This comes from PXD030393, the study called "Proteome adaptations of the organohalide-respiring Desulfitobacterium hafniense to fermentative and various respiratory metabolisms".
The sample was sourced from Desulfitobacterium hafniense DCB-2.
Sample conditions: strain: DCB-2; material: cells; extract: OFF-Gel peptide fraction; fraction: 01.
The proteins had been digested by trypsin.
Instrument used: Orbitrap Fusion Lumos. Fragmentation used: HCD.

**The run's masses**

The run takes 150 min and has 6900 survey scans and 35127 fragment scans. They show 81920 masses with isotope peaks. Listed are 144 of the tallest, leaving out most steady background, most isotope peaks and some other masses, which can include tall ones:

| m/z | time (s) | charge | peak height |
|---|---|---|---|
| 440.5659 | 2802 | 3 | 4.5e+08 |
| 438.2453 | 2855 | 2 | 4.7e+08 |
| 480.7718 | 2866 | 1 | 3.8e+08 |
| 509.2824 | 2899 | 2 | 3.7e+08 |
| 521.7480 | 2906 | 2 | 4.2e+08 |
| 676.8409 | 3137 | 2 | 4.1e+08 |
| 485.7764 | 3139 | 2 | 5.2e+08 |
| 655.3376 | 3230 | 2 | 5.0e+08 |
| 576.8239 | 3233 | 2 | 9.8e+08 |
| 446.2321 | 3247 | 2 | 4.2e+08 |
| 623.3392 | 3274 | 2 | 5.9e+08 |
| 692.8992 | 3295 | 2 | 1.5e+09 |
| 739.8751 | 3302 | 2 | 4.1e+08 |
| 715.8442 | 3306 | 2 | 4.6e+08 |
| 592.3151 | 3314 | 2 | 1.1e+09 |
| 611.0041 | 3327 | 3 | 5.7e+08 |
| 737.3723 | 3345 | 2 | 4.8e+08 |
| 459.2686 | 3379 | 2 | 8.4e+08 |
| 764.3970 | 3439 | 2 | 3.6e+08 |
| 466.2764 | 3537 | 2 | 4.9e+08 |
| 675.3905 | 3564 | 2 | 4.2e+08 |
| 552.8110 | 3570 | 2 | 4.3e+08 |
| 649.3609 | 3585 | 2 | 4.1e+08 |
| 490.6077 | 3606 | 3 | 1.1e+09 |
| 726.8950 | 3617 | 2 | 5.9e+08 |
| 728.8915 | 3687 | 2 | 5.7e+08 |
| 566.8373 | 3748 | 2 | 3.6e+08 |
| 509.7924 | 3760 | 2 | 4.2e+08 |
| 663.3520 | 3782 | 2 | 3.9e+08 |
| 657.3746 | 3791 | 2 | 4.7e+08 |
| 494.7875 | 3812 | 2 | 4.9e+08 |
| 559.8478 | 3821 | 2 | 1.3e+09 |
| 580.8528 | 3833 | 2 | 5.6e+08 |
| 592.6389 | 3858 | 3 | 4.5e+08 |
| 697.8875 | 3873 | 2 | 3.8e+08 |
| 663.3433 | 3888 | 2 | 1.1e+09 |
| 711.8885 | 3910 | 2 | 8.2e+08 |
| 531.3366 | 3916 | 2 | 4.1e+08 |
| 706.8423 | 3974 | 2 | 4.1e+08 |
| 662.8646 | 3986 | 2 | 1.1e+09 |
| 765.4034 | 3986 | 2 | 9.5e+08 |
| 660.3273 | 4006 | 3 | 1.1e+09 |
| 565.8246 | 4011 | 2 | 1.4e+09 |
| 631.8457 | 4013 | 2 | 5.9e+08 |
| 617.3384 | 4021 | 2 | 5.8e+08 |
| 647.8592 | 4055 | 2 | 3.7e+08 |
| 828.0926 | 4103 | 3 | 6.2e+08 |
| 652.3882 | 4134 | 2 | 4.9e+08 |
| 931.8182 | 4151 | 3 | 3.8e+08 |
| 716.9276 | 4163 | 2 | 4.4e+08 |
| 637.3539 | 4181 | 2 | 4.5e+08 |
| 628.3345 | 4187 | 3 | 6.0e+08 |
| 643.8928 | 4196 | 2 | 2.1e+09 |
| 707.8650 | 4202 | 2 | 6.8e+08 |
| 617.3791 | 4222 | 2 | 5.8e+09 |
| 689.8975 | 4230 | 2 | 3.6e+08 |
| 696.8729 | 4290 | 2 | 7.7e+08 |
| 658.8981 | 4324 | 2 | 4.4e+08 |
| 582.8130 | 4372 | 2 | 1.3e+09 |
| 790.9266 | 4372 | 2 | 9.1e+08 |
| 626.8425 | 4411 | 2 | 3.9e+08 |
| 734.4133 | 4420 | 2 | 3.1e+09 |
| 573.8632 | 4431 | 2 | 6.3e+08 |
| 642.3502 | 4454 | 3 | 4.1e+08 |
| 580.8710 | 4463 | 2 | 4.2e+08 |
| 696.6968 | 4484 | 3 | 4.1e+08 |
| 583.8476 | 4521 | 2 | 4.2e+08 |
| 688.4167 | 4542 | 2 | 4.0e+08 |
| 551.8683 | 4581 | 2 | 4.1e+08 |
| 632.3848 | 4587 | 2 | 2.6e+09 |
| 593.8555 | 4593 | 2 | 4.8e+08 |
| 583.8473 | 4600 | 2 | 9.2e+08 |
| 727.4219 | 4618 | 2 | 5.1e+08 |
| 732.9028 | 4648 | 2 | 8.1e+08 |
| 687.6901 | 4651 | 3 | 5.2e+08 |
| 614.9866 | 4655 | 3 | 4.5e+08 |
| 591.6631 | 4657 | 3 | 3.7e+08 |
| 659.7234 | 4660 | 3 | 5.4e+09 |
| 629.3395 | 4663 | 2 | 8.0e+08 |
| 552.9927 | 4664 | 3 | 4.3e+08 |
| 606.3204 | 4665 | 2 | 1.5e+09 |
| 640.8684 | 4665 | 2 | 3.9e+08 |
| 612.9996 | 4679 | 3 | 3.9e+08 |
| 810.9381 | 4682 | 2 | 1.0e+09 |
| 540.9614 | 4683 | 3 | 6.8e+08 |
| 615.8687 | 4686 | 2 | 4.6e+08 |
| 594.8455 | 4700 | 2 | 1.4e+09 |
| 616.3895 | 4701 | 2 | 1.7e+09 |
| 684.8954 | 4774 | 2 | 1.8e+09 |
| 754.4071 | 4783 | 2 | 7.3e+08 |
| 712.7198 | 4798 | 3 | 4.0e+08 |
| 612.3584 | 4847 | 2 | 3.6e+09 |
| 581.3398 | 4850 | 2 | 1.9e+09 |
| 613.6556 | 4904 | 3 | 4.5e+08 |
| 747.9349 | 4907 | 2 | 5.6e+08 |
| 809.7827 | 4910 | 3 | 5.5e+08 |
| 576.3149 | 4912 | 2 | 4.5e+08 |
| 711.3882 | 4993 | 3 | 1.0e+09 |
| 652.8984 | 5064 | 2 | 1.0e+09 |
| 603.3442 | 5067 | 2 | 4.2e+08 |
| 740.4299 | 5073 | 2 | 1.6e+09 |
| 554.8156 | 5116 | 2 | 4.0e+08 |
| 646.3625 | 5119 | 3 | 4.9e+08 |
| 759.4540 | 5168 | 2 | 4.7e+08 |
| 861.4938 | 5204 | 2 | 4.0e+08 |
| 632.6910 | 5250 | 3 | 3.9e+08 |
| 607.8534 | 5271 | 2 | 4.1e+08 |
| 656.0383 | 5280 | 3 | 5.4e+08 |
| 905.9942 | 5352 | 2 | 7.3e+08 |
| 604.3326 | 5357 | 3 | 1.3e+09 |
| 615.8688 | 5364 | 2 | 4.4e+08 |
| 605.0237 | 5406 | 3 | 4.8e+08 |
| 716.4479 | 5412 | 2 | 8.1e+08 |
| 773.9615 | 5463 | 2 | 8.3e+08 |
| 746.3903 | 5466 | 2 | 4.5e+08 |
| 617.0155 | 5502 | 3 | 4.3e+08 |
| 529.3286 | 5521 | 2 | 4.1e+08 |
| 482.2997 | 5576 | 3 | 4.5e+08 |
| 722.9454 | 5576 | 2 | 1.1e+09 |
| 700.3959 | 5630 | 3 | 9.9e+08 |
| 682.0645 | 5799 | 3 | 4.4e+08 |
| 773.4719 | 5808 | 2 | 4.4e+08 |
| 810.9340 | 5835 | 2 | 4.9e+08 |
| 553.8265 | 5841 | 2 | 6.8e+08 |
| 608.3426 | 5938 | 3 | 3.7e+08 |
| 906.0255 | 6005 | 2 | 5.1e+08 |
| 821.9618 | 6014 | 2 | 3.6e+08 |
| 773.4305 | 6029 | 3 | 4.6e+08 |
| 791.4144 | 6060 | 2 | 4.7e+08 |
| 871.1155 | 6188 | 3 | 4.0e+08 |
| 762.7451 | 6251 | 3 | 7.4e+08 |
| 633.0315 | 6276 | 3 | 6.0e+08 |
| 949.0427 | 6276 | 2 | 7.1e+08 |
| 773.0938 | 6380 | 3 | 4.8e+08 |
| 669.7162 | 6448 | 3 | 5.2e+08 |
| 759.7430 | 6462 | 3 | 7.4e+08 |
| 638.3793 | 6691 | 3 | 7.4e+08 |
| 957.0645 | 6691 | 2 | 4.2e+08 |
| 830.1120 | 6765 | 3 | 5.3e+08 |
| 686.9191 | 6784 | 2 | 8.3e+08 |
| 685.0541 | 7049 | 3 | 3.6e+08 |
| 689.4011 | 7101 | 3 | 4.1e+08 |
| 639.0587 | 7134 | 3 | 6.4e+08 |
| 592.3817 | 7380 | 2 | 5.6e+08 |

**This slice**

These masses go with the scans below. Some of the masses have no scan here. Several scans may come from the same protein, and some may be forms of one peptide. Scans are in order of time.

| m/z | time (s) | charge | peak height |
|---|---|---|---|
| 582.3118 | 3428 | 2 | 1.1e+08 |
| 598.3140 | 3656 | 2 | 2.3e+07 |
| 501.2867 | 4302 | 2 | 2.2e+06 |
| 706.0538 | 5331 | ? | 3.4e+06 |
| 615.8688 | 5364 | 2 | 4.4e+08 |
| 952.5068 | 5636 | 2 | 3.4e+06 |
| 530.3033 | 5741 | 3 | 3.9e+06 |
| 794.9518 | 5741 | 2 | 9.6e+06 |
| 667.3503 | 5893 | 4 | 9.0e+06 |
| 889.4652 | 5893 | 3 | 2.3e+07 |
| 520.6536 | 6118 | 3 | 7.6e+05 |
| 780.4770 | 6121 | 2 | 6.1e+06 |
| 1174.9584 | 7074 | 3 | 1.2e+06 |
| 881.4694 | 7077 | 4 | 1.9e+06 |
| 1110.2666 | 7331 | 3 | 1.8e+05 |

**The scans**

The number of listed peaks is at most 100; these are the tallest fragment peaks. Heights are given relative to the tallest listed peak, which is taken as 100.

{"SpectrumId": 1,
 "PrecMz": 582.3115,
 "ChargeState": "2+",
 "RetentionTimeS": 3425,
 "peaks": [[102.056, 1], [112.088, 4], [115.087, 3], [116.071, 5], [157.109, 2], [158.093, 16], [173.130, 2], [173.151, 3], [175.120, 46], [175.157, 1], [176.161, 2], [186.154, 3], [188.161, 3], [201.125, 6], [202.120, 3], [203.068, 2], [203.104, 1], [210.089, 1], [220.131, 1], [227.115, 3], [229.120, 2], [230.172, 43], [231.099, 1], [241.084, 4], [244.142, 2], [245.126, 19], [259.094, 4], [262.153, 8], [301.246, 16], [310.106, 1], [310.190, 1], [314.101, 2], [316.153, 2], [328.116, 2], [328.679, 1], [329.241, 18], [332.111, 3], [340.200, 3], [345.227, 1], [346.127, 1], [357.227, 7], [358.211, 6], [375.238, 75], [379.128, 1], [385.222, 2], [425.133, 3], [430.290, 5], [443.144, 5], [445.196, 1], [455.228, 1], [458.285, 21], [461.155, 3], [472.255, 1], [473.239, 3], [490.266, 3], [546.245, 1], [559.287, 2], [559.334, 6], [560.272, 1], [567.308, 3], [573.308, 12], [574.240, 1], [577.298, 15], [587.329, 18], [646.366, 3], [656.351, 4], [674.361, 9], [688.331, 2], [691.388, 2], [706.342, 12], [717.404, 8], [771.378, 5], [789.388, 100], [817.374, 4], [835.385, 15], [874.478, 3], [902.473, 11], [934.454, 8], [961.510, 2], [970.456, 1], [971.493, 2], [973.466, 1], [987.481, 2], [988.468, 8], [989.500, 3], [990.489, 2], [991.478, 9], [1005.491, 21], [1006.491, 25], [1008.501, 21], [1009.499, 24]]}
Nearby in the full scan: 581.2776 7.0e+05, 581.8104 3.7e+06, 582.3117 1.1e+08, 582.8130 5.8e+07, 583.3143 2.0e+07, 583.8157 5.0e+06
Peaks accounted for: [(175.12, "y1"), (262.15, "y2"), (375.24, "y3"), (490.27, "y4"), (577.30, "y5"), (706.34, "y6"), (835.39, "y7"), (329.24, "b1"), (458.29, "b2"), (587.33, "b3"), (674.36, "b4"), (789.39, "b5"), (902.47, "b6"), (989.50, "b7"), (157.11, "y1-H2O"), (158.09, "y1-NH3"), (244.14, "y2-H2O"), (245.13, "y2-NH3"), (357.23, "y3-H2O"), (358.21, "y3-NH3"), (472.26, "y4-H2O"), (473.24, "y4-NH3"), (559.29, "y5-H2O"), (560.27, "y5-NH3"), (688.33, "y6-H2O"), (817.37, "y7-H2O"), (656.35, "b4-H2O"), (771.38, "b5-H2O"), (971.49, "b7-H2O"), (301.25, "a1"), (430.29, "a2"), (559.33, "a3"), (646.37, "a4"), (874.48, "a6"), (961.51, "a7"), (573.31, "parent-H2O++"), (173.13, "internal LS-CO"), (201.13, "internal LS"), (203.07, "internal SD"), (229.12, "internal DL"), (231.10, "internal EE-CO"), (241.08, "internal EE-H2O"), (259.09, "internal EE"), (314.10, "internal ESD-H2O"), (316.15, "internal SDL"), (328.12, "internal EES-H2O"), (332.11, "internal ESD"), (346.13, "internal EES"), (445.20, "internal ESDL"), (461.16, "internal EESD"), (102.06, "imm. E"), (112.09, "imm. R-NH3"), (230.17, "whole tag")]
Best match: [TMT6plex]-VEESDLSR (confidence 0.99)
Source protein: Chemotaxis protein CheW (Dhaf_4154, B8FTS0)

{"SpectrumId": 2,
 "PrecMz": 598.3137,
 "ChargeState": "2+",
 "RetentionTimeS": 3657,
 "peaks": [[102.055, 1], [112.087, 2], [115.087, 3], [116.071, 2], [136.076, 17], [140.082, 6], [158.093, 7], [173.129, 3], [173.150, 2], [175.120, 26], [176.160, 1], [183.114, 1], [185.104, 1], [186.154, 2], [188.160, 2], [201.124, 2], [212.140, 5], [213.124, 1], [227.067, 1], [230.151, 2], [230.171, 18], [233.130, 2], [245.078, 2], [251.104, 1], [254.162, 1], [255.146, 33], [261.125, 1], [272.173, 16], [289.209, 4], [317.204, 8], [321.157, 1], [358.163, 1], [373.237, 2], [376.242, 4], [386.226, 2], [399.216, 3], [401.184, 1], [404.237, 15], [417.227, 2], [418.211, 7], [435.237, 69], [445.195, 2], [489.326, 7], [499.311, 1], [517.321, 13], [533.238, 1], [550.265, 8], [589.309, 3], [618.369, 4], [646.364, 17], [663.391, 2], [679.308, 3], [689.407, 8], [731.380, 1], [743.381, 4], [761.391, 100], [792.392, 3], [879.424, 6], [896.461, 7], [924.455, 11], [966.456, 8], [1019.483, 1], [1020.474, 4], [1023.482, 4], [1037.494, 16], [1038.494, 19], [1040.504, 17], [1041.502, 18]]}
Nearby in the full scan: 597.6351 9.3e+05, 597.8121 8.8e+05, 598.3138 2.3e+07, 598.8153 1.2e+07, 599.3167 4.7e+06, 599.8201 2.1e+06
Peaks accounted for: [(175.12, "y1"), (272.17, "y2"), (435.24, "y3"), (550.27, "y4"), (679.31, "y5"), (792.39, "y6"), (879.42, "y7"), (317.20, "b1"), (404.24, "b2"), (517.32, "b3"), (646.36, "b4"), (761.39, "b5"), (924.46, "b6"), (158.09, "y1-NH3"), (254.16, "y2-H2O"), (255.15, "y2-NH3"), (417.23, "y3-H2O"), (418.21, "y3-NH3"), (533.24, "y4-NH3"), (386.23, "b2-H2O"), (499.31, "b3-H2O"), (743.38, "b5-H2O"), (289.21, "a1"), (376.24, "a2"), (489.33, "a3"), (618.37, "a4"), (896.46, "a6"), (589.31, "parent-H2O++"), (173.13, "internal SI-CO"), (183.11, "internal SI-H2O"), (201.12, "internal SI"), (227.07, "internal ED-H2O"), (233.13, "internal YP-CO"), (245.08, "internal ED"), (261.13, "internal YP"), (358.16, "internal IED"), (445.20, "internal SIED"), (102.06, "imm. E"), (112.09, "imm. R-NH3"), (136.08, "imm. Y"), (230.17, "whole tag")]
Best match: [TMT6plex]-SSIEDYPR (confidence 0.99)
Source protein: Putative cell wall binding repeat 2-containing protein (Dhaf_4506, B8FWK9)

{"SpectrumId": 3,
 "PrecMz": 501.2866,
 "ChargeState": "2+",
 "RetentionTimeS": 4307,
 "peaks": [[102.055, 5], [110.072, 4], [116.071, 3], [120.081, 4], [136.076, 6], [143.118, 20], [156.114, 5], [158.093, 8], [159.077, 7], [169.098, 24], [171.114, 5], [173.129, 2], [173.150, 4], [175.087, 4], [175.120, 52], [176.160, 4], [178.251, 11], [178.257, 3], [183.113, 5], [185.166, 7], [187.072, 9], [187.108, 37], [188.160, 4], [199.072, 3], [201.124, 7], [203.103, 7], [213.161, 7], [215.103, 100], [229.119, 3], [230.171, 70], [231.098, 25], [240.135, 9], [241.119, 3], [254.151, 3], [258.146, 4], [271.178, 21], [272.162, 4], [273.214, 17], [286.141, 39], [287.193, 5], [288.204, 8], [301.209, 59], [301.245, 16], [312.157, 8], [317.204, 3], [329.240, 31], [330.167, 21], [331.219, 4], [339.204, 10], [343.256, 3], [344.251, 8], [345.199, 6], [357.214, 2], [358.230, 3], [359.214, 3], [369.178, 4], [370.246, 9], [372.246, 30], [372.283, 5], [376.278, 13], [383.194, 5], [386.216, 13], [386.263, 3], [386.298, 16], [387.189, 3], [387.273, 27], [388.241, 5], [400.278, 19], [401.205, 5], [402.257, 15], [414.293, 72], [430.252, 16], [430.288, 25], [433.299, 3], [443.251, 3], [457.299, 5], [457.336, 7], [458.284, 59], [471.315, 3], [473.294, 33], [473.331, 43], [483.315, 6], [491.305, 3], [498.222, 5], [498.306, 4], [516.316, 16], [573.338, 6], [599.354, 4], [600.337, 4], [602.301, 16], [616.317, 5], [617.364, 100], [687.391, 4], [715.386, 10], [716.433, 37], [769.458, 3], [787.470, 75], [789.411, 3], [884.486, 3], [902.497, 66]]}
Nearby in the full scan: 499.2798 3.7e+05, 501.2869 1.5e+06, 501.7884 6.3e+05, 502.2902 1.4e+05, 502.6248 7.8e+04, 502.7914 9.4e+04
Peaks accounted for: [(175.12, "y1"), (288.20, "y2"), (387.27, "y3"), (516.32, "y4"), (617.36, "y5"), (716.43, "y6"), (787.47, "y7"), (902.50, "y8"), (215.10, "b2"), (286.14, "b3"), (158.09, "y1-NH3"), (271.18, "y2-NH3"), (370.25, "y3-NH3"), (498.31, "y4-H2O"), (599.35, "y5-H2O"), (600.34, "y5-NH3"), (769.46, "y7-H2O"), (884.49, "y8-H2O"), (187.11, "a2"), (258.15, "a3"), (254.15, "internal AVT-H2O"), (272.16, "internal AVT"), (312.16, "internal VTE-H2O"), (330.17, "internal VTE"), (387.19, "internal DAVT"), (401.21, "internal AVTE"), (443.25, "internal TEVL"), (102.06, "imm. E")]
Best match: VDAVTEVLR (confidence 0.99)
Source protein: Chemotaxis protein CheW (Dhaf_4154, B8FTS0)

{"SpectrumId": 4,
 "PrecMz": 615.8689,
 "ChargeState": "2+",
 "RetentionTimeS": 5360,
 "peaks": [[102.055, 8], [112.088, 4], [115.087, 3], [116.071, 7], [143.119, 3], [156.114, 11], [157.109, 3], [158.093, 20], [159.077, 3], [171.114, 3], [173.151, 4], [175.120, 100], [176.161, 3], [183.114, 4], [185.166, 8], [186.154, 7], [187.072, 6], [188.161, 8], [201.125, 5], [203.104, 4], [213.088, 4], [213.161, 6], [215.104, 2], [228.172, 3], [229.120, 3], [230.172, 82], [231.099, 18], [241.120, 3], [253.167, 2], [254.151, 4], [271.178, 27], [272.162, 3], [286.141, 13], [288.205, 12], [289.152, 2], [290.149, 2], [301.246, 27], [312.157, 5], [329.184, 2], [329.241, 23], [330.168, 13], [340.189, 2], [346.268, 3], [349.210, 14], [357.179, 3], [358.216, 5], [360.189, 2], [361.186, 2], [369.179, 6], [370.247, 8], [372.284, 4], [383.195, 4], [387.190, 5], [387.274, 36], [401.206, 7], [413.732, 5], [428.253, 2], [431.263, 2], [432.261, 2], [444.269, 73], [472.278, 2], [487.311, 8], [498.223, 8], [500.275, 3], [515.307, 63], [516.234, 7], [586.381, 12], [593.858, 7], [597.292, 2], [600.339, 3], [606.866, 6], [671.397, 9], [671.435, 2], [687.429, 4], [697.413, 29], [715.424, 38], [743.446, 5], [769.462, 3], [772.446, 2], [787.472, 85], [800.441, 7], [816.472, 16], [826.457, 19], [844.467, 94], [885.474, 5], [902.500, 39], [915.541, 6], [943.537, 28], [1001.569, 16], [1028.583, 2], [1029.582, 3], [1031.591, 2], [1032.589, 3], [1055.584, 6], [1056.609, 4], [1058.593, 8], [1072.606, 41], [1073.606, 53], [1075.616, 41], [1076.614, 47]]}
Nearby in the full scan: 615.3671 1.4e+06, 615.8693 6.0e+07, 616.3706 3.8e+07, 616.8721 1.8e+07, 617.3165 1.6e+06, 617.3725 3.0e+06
Relative to scan 3, this peptide measures about 229.16 Da heavier. Recurring here: that scan's y1, y2, y3, y7 and y8. Moved by the same mass: scan 3's b2 to 444.27, b3 to 515.31.
Peaks accounted for: [(175.12, "y1"), (288.21, "y2"), (387.27, "y3"), (787.47, "y7"), (902.50, "y8"), (329.24, "b1"), (444.27, "b2"), (515.31, "b3"), (715.42, "b5"), (844.47, "b6"), (943.54, "b7"), (157.11, "y1-H2O"), (158.09, "y1-NH3"), (271.18, "y2-NH3"), (370.25, "y3-NH3"), (600.34, "y5-NH3"), (769.46, "y7-H2O"), (885.47, "y8-NH3"), (697.41, "b5-H2O"), (826.46, "b6-H2O"), (301.25, "a1"), (487.31, "a3"), (687.43, "a5"), (816.47, "a6"), (915.54, "a7"), (606.87, "parent-H2O++"), (143.12, "internal AV-CO"), (159.08, "internal DA-CO"), (171.11, "internal AV"), (183.11, "internal VT-H2O"), (185.17, "internal VL-CO"), (187.07, "internal DA"), (201.13, "internal VT"), (203.10, "internal TE-CO"), (213.09, "internal TE-H2O"), (213.16, "internal VL"), (229.12, "internal EV"), (231.10, "internal TE"), (254.15, "internal AVT-H2O"), (272.16, "internal AVT"), (286.14, "internal DAV"), (312.16, "internal VTE-H2O"), (330.17, "internal VTE"), (387.19, "internal DAVT"), (401.21, "internal AVTE"), (102.06, "imm. E"), (112.09, "imm. R-NH3"), (230.17, "whole tag")]
Best match: [TMT6plex]-VDAVTEVLR (confidence 0.99)
Source protein: Chemotaxis protein CheW (Dhaf_4154, B8FTS0)

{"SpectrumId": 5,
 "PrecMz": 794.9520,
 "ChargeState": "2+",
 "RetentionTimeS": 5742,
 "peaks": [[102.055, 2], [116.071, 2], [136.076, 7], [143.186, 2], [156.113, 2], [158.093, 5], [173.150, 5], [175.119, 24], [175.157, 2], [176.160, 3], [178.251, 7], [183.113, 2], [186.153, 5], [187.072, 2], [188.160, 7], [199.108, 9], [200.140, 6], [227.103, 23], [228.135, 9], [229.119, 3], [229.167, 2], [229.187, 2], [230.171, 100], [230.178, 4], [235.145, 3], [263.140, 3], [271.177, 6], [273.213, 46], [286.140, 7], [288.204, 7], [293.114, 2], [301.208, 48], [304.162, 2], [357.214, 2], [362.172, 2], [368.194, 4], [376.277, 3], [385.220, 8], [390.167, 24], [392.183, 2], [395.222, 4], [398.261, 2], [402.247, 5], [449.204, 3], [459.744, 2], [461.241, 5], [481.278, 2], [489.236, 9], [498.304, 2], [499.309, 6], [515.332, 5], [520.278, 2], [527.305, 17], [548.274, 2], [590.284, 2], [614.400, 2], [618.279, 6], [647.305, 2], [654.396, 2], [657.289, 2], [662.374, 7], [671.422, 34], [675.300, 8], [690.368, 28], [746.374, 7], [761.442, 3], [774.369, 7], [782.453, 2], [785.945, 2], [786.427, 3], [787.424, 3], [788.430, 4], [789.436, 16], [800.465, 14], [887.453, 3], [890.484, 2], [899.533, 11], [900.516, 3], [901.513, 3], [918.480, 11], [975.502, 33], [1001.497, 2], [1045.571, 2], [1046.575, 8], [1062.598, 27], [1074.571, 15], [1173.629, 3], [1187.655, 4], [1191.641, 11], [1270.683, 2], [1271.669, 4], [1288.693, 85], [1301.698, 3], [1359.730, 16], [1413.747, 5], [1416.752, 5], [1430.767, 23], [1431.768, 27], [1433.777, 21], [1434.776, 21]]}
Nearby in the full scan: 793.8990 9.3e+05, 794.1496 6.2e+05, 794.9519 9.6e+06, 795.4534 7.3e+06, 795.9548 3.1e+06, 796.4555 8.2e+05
Peaks accounted for: [(175.12, "y1"), (288.20, "y2"), (402.25, "y3"), (515.33, "y4"), (614.40, "y5"), (671.42, "y6"), (800.47, "y7"), (899.53, "y8"), (1062.60, "y9"), (1191.64, "y10"), (1288.69, "y11"), (301.21, "b1"), (398.26, "b2"), (527.31, "b3"), (690.37, "b4"), (789.44, "b5"), (918.48, "b6"), (975.50, "b7"), (1074.57, "b8"), (1187.66, "b9"), (1301.70, "b10"), (158.09, "y1-NH3"), (271.18, "y2-NH3"), (385.22, "y3-NH3"), (498.30, "y4-NH3"), (654.40, "y6-NH3"), (782.45, "y7-H2O"), (1045.57, "y9-NH3"), (1173.63, "y10-H2O"), (1270.68, "y11-H2O"), (1271.67, "y11-NH3"), (273.21, "a1"), (499.31, "a3"), (662.37, "a4"), (761.44, "a5"), (890.48, "a6"), (1046.58, "a8"), (785.95, "parent-H2O++"), (187.07, "internal EG"), (199.11, "internal PE-CO"), (200.14, "internal IN-CO"), (227.10, "internal PE"), (228.14, "internal IN"), (229.12, "internal VE"), (235.15, "internal YV-CO"), (263.14, "internal YV"), (286.14, "internal VEG"), (293.11, "internal EY"), (390.17, "internal PEY"), (392.18, "internal EYV"), (449.20, "internal YVEG"), (489.24, "internal PEYV"), (618.28, "internal PEYVE"), (675.30, "internal PEYVEG"), (102.06, "imm. E"), (136.08, "imm. Y"), (230.17, "whole tag")]
Best match: [TMT6plex]-APEYVEGVINLR (confidence 0.99)
Source protein: Chemotaxis protein CheW (Dhaf_4154, B8FTS0)

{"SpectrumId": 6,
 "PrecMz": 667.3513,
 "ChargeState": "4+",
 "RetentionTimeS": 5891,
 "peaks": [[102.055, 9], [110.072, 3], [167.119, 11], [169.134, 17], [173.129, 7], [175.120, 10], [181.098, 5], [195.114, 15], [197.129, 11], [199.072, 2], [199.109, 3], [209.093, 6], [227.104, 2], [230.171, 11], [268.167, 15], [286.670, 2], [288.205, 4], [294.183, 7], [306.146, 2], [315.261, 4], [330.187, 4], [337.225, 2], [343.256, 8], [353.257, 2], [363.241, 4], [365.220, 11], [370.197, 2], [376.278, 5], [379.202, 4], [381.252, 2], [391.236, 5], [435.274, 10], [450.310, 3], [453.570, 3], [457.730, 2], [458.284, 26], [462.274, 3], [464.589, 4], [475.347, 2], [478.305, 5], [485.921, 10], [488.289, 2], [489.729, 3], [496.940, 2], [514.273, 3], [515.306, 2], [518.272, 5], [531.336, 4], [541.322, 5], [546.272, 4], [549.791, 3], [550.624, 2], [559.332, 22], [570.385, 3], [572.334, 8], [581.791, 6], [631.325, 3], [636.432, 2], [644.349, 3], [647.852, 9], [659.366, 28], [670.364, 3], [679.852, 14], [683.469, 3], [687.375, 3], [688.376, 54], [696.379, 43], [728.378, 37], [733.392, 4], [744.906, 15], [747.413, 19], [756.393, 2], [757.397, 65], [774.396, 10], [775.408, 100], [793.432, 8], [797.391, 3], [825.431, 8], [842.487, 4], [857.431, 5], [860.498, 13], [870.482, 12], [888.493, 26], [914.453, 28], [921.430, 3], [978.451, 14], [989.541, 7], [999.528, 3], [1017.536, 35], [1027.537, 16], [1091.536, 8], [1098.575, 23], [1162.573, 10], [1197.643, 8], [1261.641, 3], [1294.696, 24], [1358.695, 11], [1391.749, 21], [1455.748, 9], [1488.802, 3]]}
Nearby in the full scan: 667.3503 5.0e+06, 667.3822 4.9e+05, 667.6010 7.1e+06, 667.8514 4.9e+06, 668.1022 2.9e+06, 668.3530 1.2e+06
Peaks accounted for: [(175.12, "y1"), (288.21, "y2"), (435.27, "y3"), (572.33, "y4"), (286.67, "y4++"), (659.37, "y5"), (330.19, "y5++"), (774.40, "y6"), (921.43, "y7"), (978.45, "y8"), (489.73, "y8++"), (1091.54, "y9"), (546.27, "y9++"), (1162.57, "y10"), (581.79, "y10++"), (1261.64, "y11"), (631.33, "y11++"), (1358.70, "y12"), (679.85, "y12++"), (453.57, "y12+++"), (1455.75, "y13"), (728.38, "y13++"), (485.92, "y13+++"), (518.27, "y14+++"), (825.43, "y15++"), (550.62, "y15+++"), (343.26, "b1"), (458.28, "b2"), (559.33, "b3"), (688.38, "b4"), (775.41, "b5"), (888.49, "b6"), (1017.54, "b7"), (857.43, "y7-CH4SO"), (914.45, "y8-CH4SO"), (457.73, "y8-CH4SO++"), (1027.54, "y9-CH4SO"), (514.27, "y9-CH4SO++"), (1098.58, "y10-CH4SO"), (549.79, "y10-CH4SO++"), (1197.64, "y11-CH4SO"), (1294.70, "y12-CH4SO"), (647.85, "y12-CH4SO++"), (1391.75, "y13-CH4SO"), (696.38, "y13-CH4SO++"), (1488.80, "y14-CH4SO"), (793.43, "y15-CH4SO++"), (541.32, "b3-H2O"), (670.36, "b4-H2O"), (757.40, "b5-H2O"), (870.48, "b6-H2O"), (999.53, "b7-H2O"), (315.26, "a1"), (531.34, "a3"), (747.41, "a5"), (860.50, "a6"), (989.54, "a7"), (167.12, "internal PP-CO"), (169.13, "internal PV-CO"), (195.11, "internal PP"), (197.13, "internal PV"), (199.11, "internal EP-CO"), (209.09, "internal EP-H2O"), (227.10, "internal EP"), (268.17, "internal PVA"), (294.18, "internal PPV"), (365.22, "internal PPVA"), (381.25, "internal PVAL"), (391.24, "internal PPPV"), (462.27, "internal PPPVA"), (478.31, "internal PPVAL"), (488.29, "internal PPPPV"), (102.06, "imm. E"), (110.07, "imm. H"), (230.17, "whole tag")]
Best match: [TMT6plex]-LDTESIEPPPPVALGM[Oxidation]DSHFIR (confidence 0.99)
Source protein: Chemotaxis protein CheW (Dhaf_4154, B8FTS0)

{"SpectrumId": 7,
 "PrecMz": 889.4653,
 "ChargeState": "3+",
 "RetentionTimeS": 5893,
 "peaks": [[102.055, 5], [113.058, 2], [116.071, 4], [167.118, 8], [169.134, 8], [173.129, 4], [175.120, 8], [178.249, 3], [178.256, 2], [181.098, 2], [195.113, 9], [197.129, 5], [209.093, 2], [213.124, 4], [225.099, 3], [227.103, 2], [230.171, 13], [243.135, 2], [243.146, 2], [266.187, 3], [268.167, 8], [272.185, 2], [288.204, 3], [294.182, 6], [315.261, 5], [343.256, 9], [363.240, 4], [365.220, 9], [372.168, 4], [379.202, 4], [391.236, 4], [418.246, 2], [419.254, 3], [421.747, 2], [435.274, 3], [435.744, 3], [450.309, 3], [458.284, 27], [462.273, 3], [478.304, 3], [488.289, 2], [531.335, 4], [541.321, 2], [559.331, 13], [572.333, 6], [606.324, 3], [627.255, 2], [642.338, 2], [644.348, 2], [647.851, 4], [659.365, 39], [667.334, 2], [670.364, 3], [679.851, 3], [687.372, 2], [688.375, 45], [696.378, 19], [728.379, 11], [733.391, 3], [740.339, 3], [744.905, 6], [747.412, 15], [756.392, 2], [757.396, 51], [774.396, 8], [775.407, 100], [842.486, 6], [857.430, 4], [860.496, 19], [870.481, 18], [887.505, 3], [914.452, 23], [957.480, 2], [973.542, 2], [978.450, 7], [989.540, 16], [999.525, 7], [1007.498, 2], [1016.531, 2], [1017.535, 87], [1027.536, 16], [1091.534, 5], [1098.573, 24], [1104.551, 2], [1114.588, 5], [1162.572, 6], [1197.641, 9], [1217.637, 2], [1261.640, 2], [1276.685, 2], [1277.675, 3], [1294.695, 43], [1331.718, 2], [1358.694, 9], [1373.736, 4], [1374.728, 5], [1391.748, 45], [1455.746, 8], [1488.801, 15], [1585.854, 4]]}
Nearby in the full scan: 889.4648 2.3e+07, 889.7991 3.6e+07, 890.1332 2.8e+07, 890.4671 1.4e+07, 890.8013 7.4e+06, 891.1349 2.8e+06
Same neutral mass as scan 6, at another charge and at about the same time. Recurring here: scan 6's y8, y9, y10, y11, y12, y12++, y13 and y13++.
Peaks accounted for: [(175.12, "y1"), (288.20, "y2"), (435.27, "y3"), (572.33, "y4"), (659.37, "y5"), (774.40, "y6"), (978.45, "y8"), (1091.53, "y9"), (1162.57, "y10"), (1261.64, "y11"), (1358.69, "y12"), (679.85, "y12++"), (1455.75, "y13"), (728.38, "y13++"), (343.26, "b1"), (458.28, "b2"), (559.33, "b3"), (688.38, "b4"), (775.41, "b5"), (1017.54, "b7"), (1114.59, "b8"), (418.25, "y3-NH3"), (642.34, "y5-NH3"), (857.43, "y7-CH4SO"), (914.45, "y8-CH4SO"), (1027.54, "y9-CH4SO"), (1098.57, "y10-CH4SO"), (1197.64, "y11-CH4SO"), (1294.70, "y12-CH4SO"), (647.85, "y12-CH4SO++"), (1391.75, "y13-CH4SO"), (696.38, "y13-CH4SO++"), (1488.80, "y14-CH4SO"), (1585.85, "y15-CH4SO"), (541.32, "b3-H2O"), (670.36, "b4-H2O"), (757.40, "b5-H2O"), (870.48, "b6-H2O"), (999.53, "b7-H2O"), (315.26, "a1"), (531.34, "a3"), (747.41, "a5"), (989.54, "a7"), (167.12, "internal PP-CO"), (169.13, "internal PV-CO"), (195.11, "internal PP"), (197.13, "internal PV"), (209.09, "internal EP-H2O"), (225.10, "internal SH"), (227.10, "internal EP"), (243.14, "internal IE"), (268.17, "internal PVA"), (294.18, "internal PPV"), (365.22, "internal PPVA"), (372.17, "internal SHF"), (391.24, "internal PPPV"), (462.27, "internal PPPVA"), (478.30, "internal PPVAL"), (488.29, "internal PPPPV"), (102.06, "imm. E"), (230.17, "whole tag")]
Best match: [TMT6plex]-LDTESIEPPPPVALGM[Oxidation]DSHFIR (confidence 0.99)
Source protein: Chemotaxis protein CheW (Dhaf_4154, B8FTS0)

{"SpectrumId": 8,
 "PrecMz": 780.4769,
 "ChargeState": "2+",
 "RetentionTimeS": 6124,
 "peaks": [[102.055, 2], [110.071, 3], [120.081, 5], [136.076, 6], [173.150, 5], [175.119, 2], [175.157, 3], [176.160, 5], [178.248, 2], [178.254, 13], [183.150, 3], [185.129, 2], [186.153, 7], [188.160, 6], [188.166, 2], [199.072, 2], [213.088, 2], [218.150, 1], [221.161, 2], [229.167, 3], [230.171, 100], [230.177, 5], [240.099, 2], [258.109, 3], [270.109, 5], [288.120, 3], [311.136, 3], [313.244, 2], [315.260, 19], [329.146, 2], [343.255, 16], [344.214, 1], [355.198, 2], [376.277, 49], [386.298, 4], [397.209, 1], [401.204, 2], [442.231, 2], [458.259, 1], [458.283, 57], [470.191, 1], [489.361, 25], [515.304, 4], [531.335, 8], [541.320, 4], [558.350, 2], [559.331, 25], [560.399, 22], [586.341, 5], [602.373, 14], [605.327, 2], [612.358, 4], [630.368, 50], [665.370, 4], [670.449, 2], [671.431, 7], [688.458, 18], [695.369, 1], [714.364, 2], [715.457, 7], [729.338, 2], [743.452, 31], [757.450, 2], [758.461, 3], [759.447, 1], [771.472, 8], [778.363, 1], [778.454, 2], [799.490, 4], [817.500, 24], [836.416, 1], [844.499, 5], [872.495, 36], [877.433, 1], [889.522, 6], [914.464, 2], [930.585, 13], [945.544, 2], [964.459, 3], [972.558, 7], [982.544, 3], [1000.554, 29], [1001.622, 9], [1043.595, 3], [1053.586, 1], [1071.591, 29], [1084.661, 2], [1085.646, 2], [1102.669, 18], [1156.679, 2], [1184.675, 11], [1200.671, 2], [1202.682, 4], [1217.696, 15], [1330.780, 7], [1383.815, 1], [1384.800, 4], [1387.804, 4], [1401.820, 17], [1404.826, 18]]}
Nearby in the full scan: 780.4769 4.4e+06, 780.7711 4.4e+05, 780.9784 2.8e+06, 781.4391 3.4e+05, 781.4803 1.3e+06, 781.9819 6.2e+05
Peaks accounted for: [(376.28, "y1"), (489.36, "y2"), (560.40, "y3"), (688.46, "y4"), (817.50, "y5"), (930.59, "y6"), (1001.62, "y7"), (1102.67, "y8"), (1217.70, "y9"), (343.26, "b1"), (458.28, "b2"), (559.33, "b3"), (630.37, "b4"), (743.45, "b5"), (872.50, "b6"), (1000.55, "b7"), (1071.59, "b8"), (1184.68, "b9"), (670.45, "y4-H2O"), (671.43, "y4-NH3"), (799.49, "y5-H2O"), (1084.66, "y8-H2O"), (1085.65, "y8-NH3"), (1200.67, "y9-NH3"), (541.32, "b3-H2O"), (612.36, "b4-H2O"), (982.54, "b7-H2O"), (1053.59, "b8-H2O"), (315.26, "a1"), (531.34, "a3"), (602.37, "a4"), (715.46, "a5"), (844.50, "a6"), (972.56, "a7"), (1043.60, "a8"), (1156.68, "a9"), (771.47, "parent-H2O++"), (185.13, "internal AI"), (240.10, "internal EQ-H2O"), (258.11, "internal EQ"), (270.11, "internal DTA-H2O"), (288.12, "internal DTA"), (311.14, "internal EQA-H2O"), (329.15, "internal EQA"), (401.20, "internal DTAI"), (442.23, "internal AIEQ"), (102.06, "imm. E"), (230.17, "whole tag")]
Best match: [TMT6plex]-IDTAIEQALK[TMT6plex] (confidence 0.99)
Source protein: Putative cell wall binding repeat 2-containing protein (Dhaf_4506, B8FWK9)

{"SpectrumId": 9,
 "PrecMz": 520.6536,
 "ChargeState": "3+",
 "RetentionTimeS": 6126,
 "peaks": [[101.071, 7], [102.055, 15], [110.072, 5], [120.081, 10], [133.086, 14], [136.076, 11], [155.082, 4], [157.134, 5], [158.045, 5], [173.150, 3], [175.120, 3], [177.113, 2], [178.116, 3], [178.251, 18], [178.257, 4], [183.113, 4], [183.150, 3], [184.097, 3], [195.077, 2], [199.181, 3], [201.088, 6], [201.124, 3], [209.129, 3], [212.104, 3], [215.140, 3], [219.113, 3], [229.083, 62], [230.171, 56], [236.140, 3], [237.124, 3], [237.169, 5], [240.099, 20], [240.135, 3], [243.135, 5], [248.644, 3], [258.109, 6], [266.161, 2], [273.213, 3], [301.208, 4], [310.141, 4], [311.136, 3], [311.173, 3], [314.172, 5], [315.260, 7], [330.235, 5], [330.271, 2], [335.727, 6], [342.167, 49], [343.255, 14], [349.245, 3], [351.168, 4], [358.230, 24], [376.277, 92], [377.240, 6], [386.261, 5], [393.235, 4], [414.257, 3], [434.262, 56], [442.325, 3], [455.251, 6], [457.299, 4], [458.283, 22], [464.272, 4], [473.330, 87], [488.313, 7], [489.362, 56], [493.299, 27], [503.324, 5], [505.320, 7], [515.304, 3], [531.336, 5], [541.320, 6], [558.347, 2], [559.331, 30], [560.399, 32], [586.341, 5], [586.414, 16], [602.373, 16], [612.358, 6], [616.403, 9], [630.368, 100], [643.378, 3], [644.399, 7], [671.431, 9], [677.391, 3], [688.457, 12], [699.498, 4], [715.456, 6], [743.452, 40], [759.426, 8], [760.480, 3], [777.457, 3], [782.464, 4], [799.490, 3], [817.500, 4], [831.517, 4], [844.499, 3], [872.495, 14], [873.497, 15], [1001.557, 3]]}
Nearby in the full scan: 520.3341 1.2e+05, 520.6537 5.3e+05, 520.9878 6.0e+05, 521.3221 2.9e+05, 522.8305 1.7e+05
The same neutral mass as scan 8, in a different charge state and at about the same time. The peaks in common include scan 8's b4, b5, b6, y1, y2, y3, y4 and y5.
Peaks accounted for: [(376.28, "y1"), (489.36, "y2"), (560.40, "y3"), (688.46, "y4"), (817.50, "y5"), (343.26, "b1"), (458.28, "b2"), (559.33, "b3"), (630.37, "b4"), (743.45, "b5"), (872.50, "b6"), (671.43, "y4-NH3"), (799.49, "y5-H2O"), (541.32, "b3-H2O"), (612.36, "b4-H2O"), (315.26, "a1"), (531.34, "a3"), (602.37, "a4"), (715.46, "a5"), (844.50, "a6"), (314.17, "internal AIE"), (101.07, "imm. Q"), (102.06, "imm. E"), (230.17, "whole tag"), (873.50, "b6 13C")]
Best match: [TMT6plex]-IDTAIEQALK[TMT6plex] (confidence 0.99)
Source protein: Putative cell wall binding repeat 2-containing protein (Dhaf_4506, B8FWK9)

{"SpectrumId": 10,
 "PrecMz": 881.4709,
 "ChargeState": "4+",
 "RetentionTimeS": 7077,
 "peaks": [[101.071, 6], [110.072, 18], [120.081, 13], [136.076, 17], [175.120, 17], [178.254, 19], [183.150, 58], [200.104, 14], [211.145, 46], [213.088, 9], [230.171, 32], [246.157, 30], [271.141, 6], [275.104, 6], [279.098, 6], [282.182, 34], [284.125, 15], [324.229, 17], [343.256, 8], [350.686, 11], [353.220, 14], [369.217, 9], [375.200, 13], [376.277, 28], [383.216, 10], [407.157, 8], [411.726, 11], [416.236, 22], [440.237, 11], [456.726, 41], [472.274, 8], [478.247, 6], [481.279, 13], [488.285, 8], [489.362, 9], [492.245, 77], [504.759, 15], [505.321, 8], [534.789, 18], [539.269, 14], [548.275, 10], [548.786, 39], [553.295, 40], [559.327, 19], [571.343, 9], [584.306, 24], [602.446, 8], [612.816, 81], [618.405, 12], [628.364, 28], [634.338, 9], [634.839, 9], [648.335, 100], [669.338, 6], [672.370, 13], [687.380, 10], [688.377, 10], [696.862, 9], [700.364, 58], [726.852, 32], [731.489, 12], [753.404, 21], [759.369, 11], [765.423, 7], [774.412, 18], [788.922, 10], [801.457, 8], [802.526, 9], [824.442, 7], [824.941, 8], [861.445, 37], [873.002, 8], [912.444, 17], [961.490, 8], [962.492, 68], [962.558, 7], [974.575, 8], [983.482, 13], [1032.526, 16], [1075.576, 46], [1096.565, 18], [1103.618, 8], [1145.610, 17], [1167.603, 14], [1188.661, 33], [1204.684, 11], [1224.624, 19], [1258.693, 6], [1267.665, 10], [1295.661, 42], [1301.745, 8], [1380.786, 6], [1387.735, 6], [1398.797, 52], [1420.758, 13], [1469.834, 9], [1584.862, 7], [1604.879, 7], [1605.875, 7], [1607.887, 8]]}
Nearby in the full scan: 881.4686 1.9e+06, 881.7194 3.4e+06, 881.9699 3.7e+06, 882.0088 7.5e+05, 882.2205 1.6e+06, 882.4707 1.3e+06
Peaks accounted for: [(175.12, "y1"), (246.16, "y2"), (375.20, "y3"), (488.29, "y4"), (559.33, "y5"), (687.38, "y6"), (774.41, "y7"), (861.45, "y8"), (962.49, "y9"), (1075.58, "y10"), (1188.66, "y11"), (1301.75, "y12"), (1398.80, "y13"), (1469.83, "y14"), (1584.86, "y15"), (416.24, "b2"), (553.30, "b3"), (700.36, "b4"), (350.69, "b4++"), (912.44, "b6"), (456.73, "b6++"), (983.48, "b7"), (492.25, "b7++"), (1096.57, "b8"), (548.79, "b8++"), (1167.60, "b9"), (584.31, "b9++"), (1224.62, "b10"), (612.82, "b10++"), (1295.66, "b11"), (648.34, "b11++"), (696.86, "b12++"), (753.40, "b13++"), (788.92, "b14++"), (824.44, "b15++"), (1380.79, "y13-H2O"), (961.49, "b17-NH3++"), (672.37, "a4"), (1267.67, "a11"), (183.15, "internal PL-CO"), (200.10, "internal AQ"), (211.15, "internal PL"), (213.09, "internal PD"), (271.14, "internal AAQ"), (279.10, "internal YD"), (282.18, "internal APL"), (284.13, "internal PDA"), (324.23, "internal PIL"), (353.22, "internal APLA"), (407.16, "internal QYD"), (481.28, "internal PLAAQ"), (101.07, "imm. Q"), (110.07, "imm. H"), (120.08, "imm. F"), (136.08, "imm. Y"), (230.17, "whole tag"), (824.94, "b15++ 13C")]
Best match: [TMT6plex]-ADHFPDALAGAPLAAQYDAPILLTSSQALEAR (confidence 0.99)
Source protein: Putative cell wall binding repeat 2-containing protein (Dhaf_4506, B8FWK9)
Probable second peptide in the scan: [TMT6plex]-ITDELC[Carbamidomethyl]AILEK[TMT6plex], 2+, precursor 882.01. Ions: y1 376.28, y2 505.32, y3 618.41, b4 688.38, y4 731.49, b5 801.46, y5 802.53, y6 962.56, b7 1032.53, b8 1145.61, y8 1204.68, b9 1258.69, b10 1387.74, y10 1420.76

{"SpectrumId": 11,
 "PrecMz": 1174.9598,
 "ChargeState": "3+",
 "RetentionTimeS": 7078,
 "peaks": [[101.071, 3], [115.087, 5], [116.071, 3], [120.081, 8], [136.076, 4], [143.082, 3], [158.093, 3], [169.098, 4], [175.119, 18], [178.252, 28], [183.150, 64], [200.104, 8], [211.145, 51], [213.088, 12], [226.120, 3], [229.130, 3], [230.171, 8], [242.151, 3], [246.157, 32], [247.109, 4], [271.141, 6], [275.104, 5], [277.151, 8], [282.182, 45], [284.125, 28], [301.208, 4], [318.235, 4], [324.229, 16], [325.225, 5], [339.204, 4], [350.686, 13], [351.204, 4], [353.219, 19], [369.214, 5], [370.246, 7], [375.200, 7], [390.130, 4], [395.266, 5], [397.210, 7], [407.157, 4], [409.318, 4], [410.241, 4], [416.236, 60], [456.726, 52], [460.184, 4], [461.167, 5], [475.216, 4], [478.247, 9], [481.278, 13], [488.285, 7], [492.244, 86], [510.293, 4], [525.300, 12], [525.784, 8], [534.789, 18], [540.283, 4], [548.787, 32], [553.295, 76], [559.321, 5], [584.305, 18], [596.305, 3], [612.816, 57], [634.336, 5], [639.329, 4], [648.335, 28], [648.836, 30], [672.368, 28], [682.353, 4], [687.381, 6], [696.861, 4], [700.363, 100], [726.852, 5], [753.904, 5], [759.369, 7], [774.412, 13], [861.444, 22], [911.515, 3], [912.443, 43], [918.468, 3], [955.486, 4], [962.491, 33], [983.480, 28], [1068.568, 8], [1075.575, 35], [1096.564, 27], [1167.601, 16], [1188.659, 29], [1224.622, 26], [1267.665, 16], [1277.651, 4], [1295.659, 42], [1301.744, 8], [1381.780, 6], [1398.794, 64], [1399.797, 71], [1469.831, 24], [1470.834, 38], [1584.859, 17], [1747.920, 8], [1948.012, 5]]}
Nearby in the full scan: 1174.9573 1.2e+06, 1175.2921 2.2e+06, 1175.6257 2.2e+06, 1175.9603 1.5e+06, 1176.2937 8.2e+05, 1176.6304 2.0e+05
Same neutral mass as scan 10, at another charge and at about the same time. Recurring here: that scan's y8, y9, y10, y11, y12, y13, y14 and y15.
Peaks accounted for: [(175.12, "y1"), (246.16, "y2"), (375.20, "y3"), (488.29, "y4"), (559.32, "y5"), (687.38, "y6"), (774.41, "y7"), (861.44, "y8"), (962.49, "y9"), (1075.58, "y10"), (1188.66, "y11"), (1301.74, "y12"), (1398.79, "y13"), (1469.83, "y14"), (1584.86, "y15"), (1747.92, "y16"), (301.21, "b1"), (416.24, "b2"), (553.30, "b3"), (277.15, "b3++"), (700.36, "b4"), (350.69, "b4++"), (912.44, "b6"), (456.73, "b6++"), (983.48, "b7"), (492.24, "b7++"), (1096.56, "b8"), (548.79, "b8++"), (1167.60, "b9"), (584.31, "b9++"), (1224.62, "b10"), (612.82, "b10++"), (1295.66, "b11"), (648.34, "b11++"), (696.86, "b12++"), (158.09, "y1-NH3"), (229.13, "y2-NH3"), (1381.78, "y13-NH3"), (682.35, "b4-H2O"), (1277.65, "b11-H2O"), (639.33, "b11-H2O++"), (525.30, "a3"), (672.37, "a4"), (955.49, "a7"), (1068.57, "a8"), (1267.67, "a11"), (115.09, "internal AA-CO"), (143.08, "internal AA"), (169.10, "internal AP"), (183.15, "internal PL-CO"), (200.10, "internal AQ"), (211.15, "internal PL"), (213.09, "internal PD"), (226.12, "internal GAP"), (242.15, "internal LAG"), (271.14, "internal AAQ"), (282.18, "internal APL"), (284.13, "internal PDA"), (324.23, "internal PIL"), (339.20, "internal GAPL"), (353.22, "internal APLA"), (395.27, "internal APIL"), (397.21, "internal PDAL"), (407.16, "internal QYD"), (481.28, "internal PLAAQ"), (101.07, "imm. Q"), (120.08, "imm. F"), (136.08, "imm. Y"), (230.17, "whole tag"), (648.84, "b11++ 13C"), (1399.80, "y13 13C"), (1470.83, "y14 13C")]
Best match: [TMT6plex]-ADHFPDALAGAPLAAQYDAPILLTSSQALEAR (confidence 0.99)
Source protein: Putative cell wall binding repeat 2-containing protein (Dhaf_4506, B8FWK9)

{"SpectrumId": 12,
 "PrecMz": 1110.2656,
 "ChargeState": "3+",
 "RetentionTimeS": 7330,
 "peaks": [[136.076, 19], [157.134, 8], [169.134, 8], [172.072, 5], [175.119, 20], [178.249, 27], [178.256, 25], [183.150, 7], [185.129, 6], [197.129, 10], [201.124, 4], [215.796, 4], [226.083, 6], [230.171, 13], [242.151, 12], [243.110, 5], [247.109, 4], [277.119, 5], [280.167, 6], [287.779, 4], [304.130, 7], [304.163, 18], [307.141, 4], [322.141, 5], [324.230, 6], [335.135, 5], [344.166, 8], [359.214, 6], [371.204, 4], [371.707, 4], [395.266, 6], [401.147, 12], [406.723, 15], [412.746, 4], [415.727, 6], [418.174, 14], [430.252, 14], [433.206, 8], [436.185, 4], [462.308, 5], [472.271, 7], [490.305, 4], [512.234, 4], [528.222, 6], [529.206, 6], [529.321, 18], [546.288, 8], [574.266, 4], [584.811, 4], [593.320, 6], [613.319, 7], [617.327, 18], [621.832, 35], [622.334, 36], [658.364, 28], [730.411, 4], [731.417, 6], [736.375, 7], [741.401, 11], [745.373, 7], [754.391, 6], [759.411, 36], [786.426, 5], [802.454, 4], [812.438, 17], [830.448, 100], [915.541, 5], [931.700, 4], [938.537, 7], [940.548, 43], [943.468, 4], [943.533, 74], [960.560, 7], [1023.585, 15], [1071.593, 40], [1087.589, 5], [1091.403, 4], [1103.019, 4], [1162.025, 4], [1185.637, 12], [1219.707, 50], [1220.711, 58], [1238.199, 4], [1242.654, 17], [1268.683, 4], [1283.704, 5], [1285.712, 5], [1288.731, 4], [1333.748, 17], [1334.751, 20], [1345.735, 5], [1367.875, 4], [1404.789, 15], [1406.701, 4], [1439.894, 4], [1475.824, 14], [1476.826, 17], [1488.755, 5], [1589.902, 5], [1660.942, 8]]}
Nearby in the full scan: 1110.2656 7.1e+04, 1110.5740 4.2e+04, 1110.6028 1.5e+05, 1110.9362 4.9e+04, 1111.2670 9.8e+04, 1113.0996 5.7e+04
Peaks accounted for: [(175.12, "y1"), (304.16, "y2"), (433.21, "y3"), (546.29, "y4"), (617.33, "y5"), (730.41, "y6"), (940.55, "y8"), (1087.59, "y9"), (1283.70, "y11"), (359.21, "b1"), (430.25, "b2"), (529.32, "b3"), (658.36, "b4"), (759.41, "b5"), (830.45, "b6"), (943.53, "b7"), (1071.59, "b8"), (1185.64, "b9"), (1242.65, "b10"), (1023.59, "y9-CH4SO"), (1219.71, "y11-CH4SO"), (1333.75, "y12-CH4SO"), (1404.79, "y13-CH4SO"), (1475.82, "y14-CH4SO"), (741.40, "b5-H2O"), (812.44, "b6-H2O"), (1488.76, "b12-H2O"), (731.42, "a5"), (802.45, "a6"), (915.54, "a7"), (157.13, "internal AL-CO"), (169.13, "internal PV-CO"), (172.07, "internal NG"), (185.13, "internal AL"), (197.13, "internal PV"), (201.12, "internal TV"), (242.15, "internal LQ"), (243.11, "internal QN"), (304.13, "internal GYT-H2O"), (322.14, "internal GYT"), (324.23, "internal PLI"), (335.14, "internal NGY"), (344.17, "internal PVM[Oxidation]"), (395.27, "internal PLIA"), (436.19, "internal NGYT"), (136.08, "imm. Y"), (230.17, "whole tag"), (1220.71, "y11-CH4SO 13C"), (1334.75, "y12-CH4SO 13C"), (1476.83, "y14-CH4SO 13C")]
Best match: [TMT6plex]-EAVETALQNGYTVAIAANPVM[Oxidation]PLIAIEER (confidence 0.50); else [TMT6plex]-EAVETALQNGYTVAIAANPVM[Oxidation]PLLAIEER (confidence 0.50)
Mass alone cannot separate the I and L versions.
Source protein: Haloacid dehalogenase domain protein hydrolase (Dhaf_3082, B8G044)

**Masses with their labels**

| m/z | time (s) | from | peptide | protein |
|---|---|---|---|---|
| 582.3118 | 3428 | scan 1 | [TMT6plex]-VEESDLSR | Chemotaxis protein CheW (B8FTS0) |
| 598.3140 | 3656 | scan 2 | [TMT6plex]-SSIEDYPR | Putative cell wall binding repeat 2-containing protein (B8FWK9) |
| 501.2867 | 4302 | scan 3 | VDAVTEVLR | Chemotaxis protein CheW (B8FTS0) |
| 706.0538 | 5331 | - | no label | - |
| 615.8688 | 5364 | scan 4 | [TMT6plex]-VDAVTEVLR | Chemotaxis protein CheW (B8FTS0) |
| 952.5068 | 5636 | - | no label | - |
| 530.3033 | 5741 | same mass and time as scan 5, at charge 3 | [TMT6plex]-APEYVEGVINLR | Chemotaxis protein CheW (B8FTS0) |
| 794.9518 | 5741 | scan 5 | [TMT6plex]-APEYVEGVINLR | Chemotaxis protein CheW (B8FTS0) |
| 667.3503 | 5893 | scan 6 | [TMT6plex]-LDTESIEPPPPVALGM[Oxidation]DSHFIR | Chemotaxis protein CheW (B8FTS0) |
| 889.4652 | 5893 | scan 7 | [TMT6plex]-LDTESIEPPPPVALGM[Oxidation]DSHFIR | Chemotaxis protein CheW (B8FTS0) |
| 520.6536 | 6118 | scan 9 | [TMT6plex]-IDTAIEQALK[TMT6plex] | Putative cell wall binding repeat 2-containing protein (B8FWK9) |
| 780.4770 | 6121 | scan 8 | [TMT6plex]-IDTAIEQALK[TMT6plex] | Putative cell wall binding repeat 2-containing protein (B8FWK9) |
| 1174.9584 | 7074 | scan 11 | [TMT6plex]-ADHFPDALAGAPLAAQYDAPILLTSSQALEAR | Putative cell wall binding repeat 2-containing protein (B8FWK9) |
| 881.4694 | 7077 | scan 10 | [TMT6plex]-ADHFPDALAGAPLAAQYDAPILLTSSQALEAR | Putative cell wall binding repeat 2-containing protein (B8FWK9) |
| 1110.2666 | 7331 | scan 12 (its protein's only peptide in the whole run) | [TMT6plex]-EAVETALQNGYTVAIAANPVM[Oxidation]PLIAIEER (I or L uncertain) | Haloacid dehalogenase domain protein hydrolase (B8G044) (rests on one peptide) |

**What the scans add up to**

- Scans 1, 3, 4, 5, 6 and 7: 4 peptides of Chemotaxis protein CheW (Dhaf_4154, B8FTS0). These scans cover residues 38-49, 67-74 and 89-119 of its 147 residues.
- Scans 2, 8, 9, 10 and 11: 3 peptides of Putative cell wall binding repeat 2-containing protein (Dhaf_4506, B8FWK9). These scans cover residues 302-311, 325-356 and 564-571 of its 619 residues.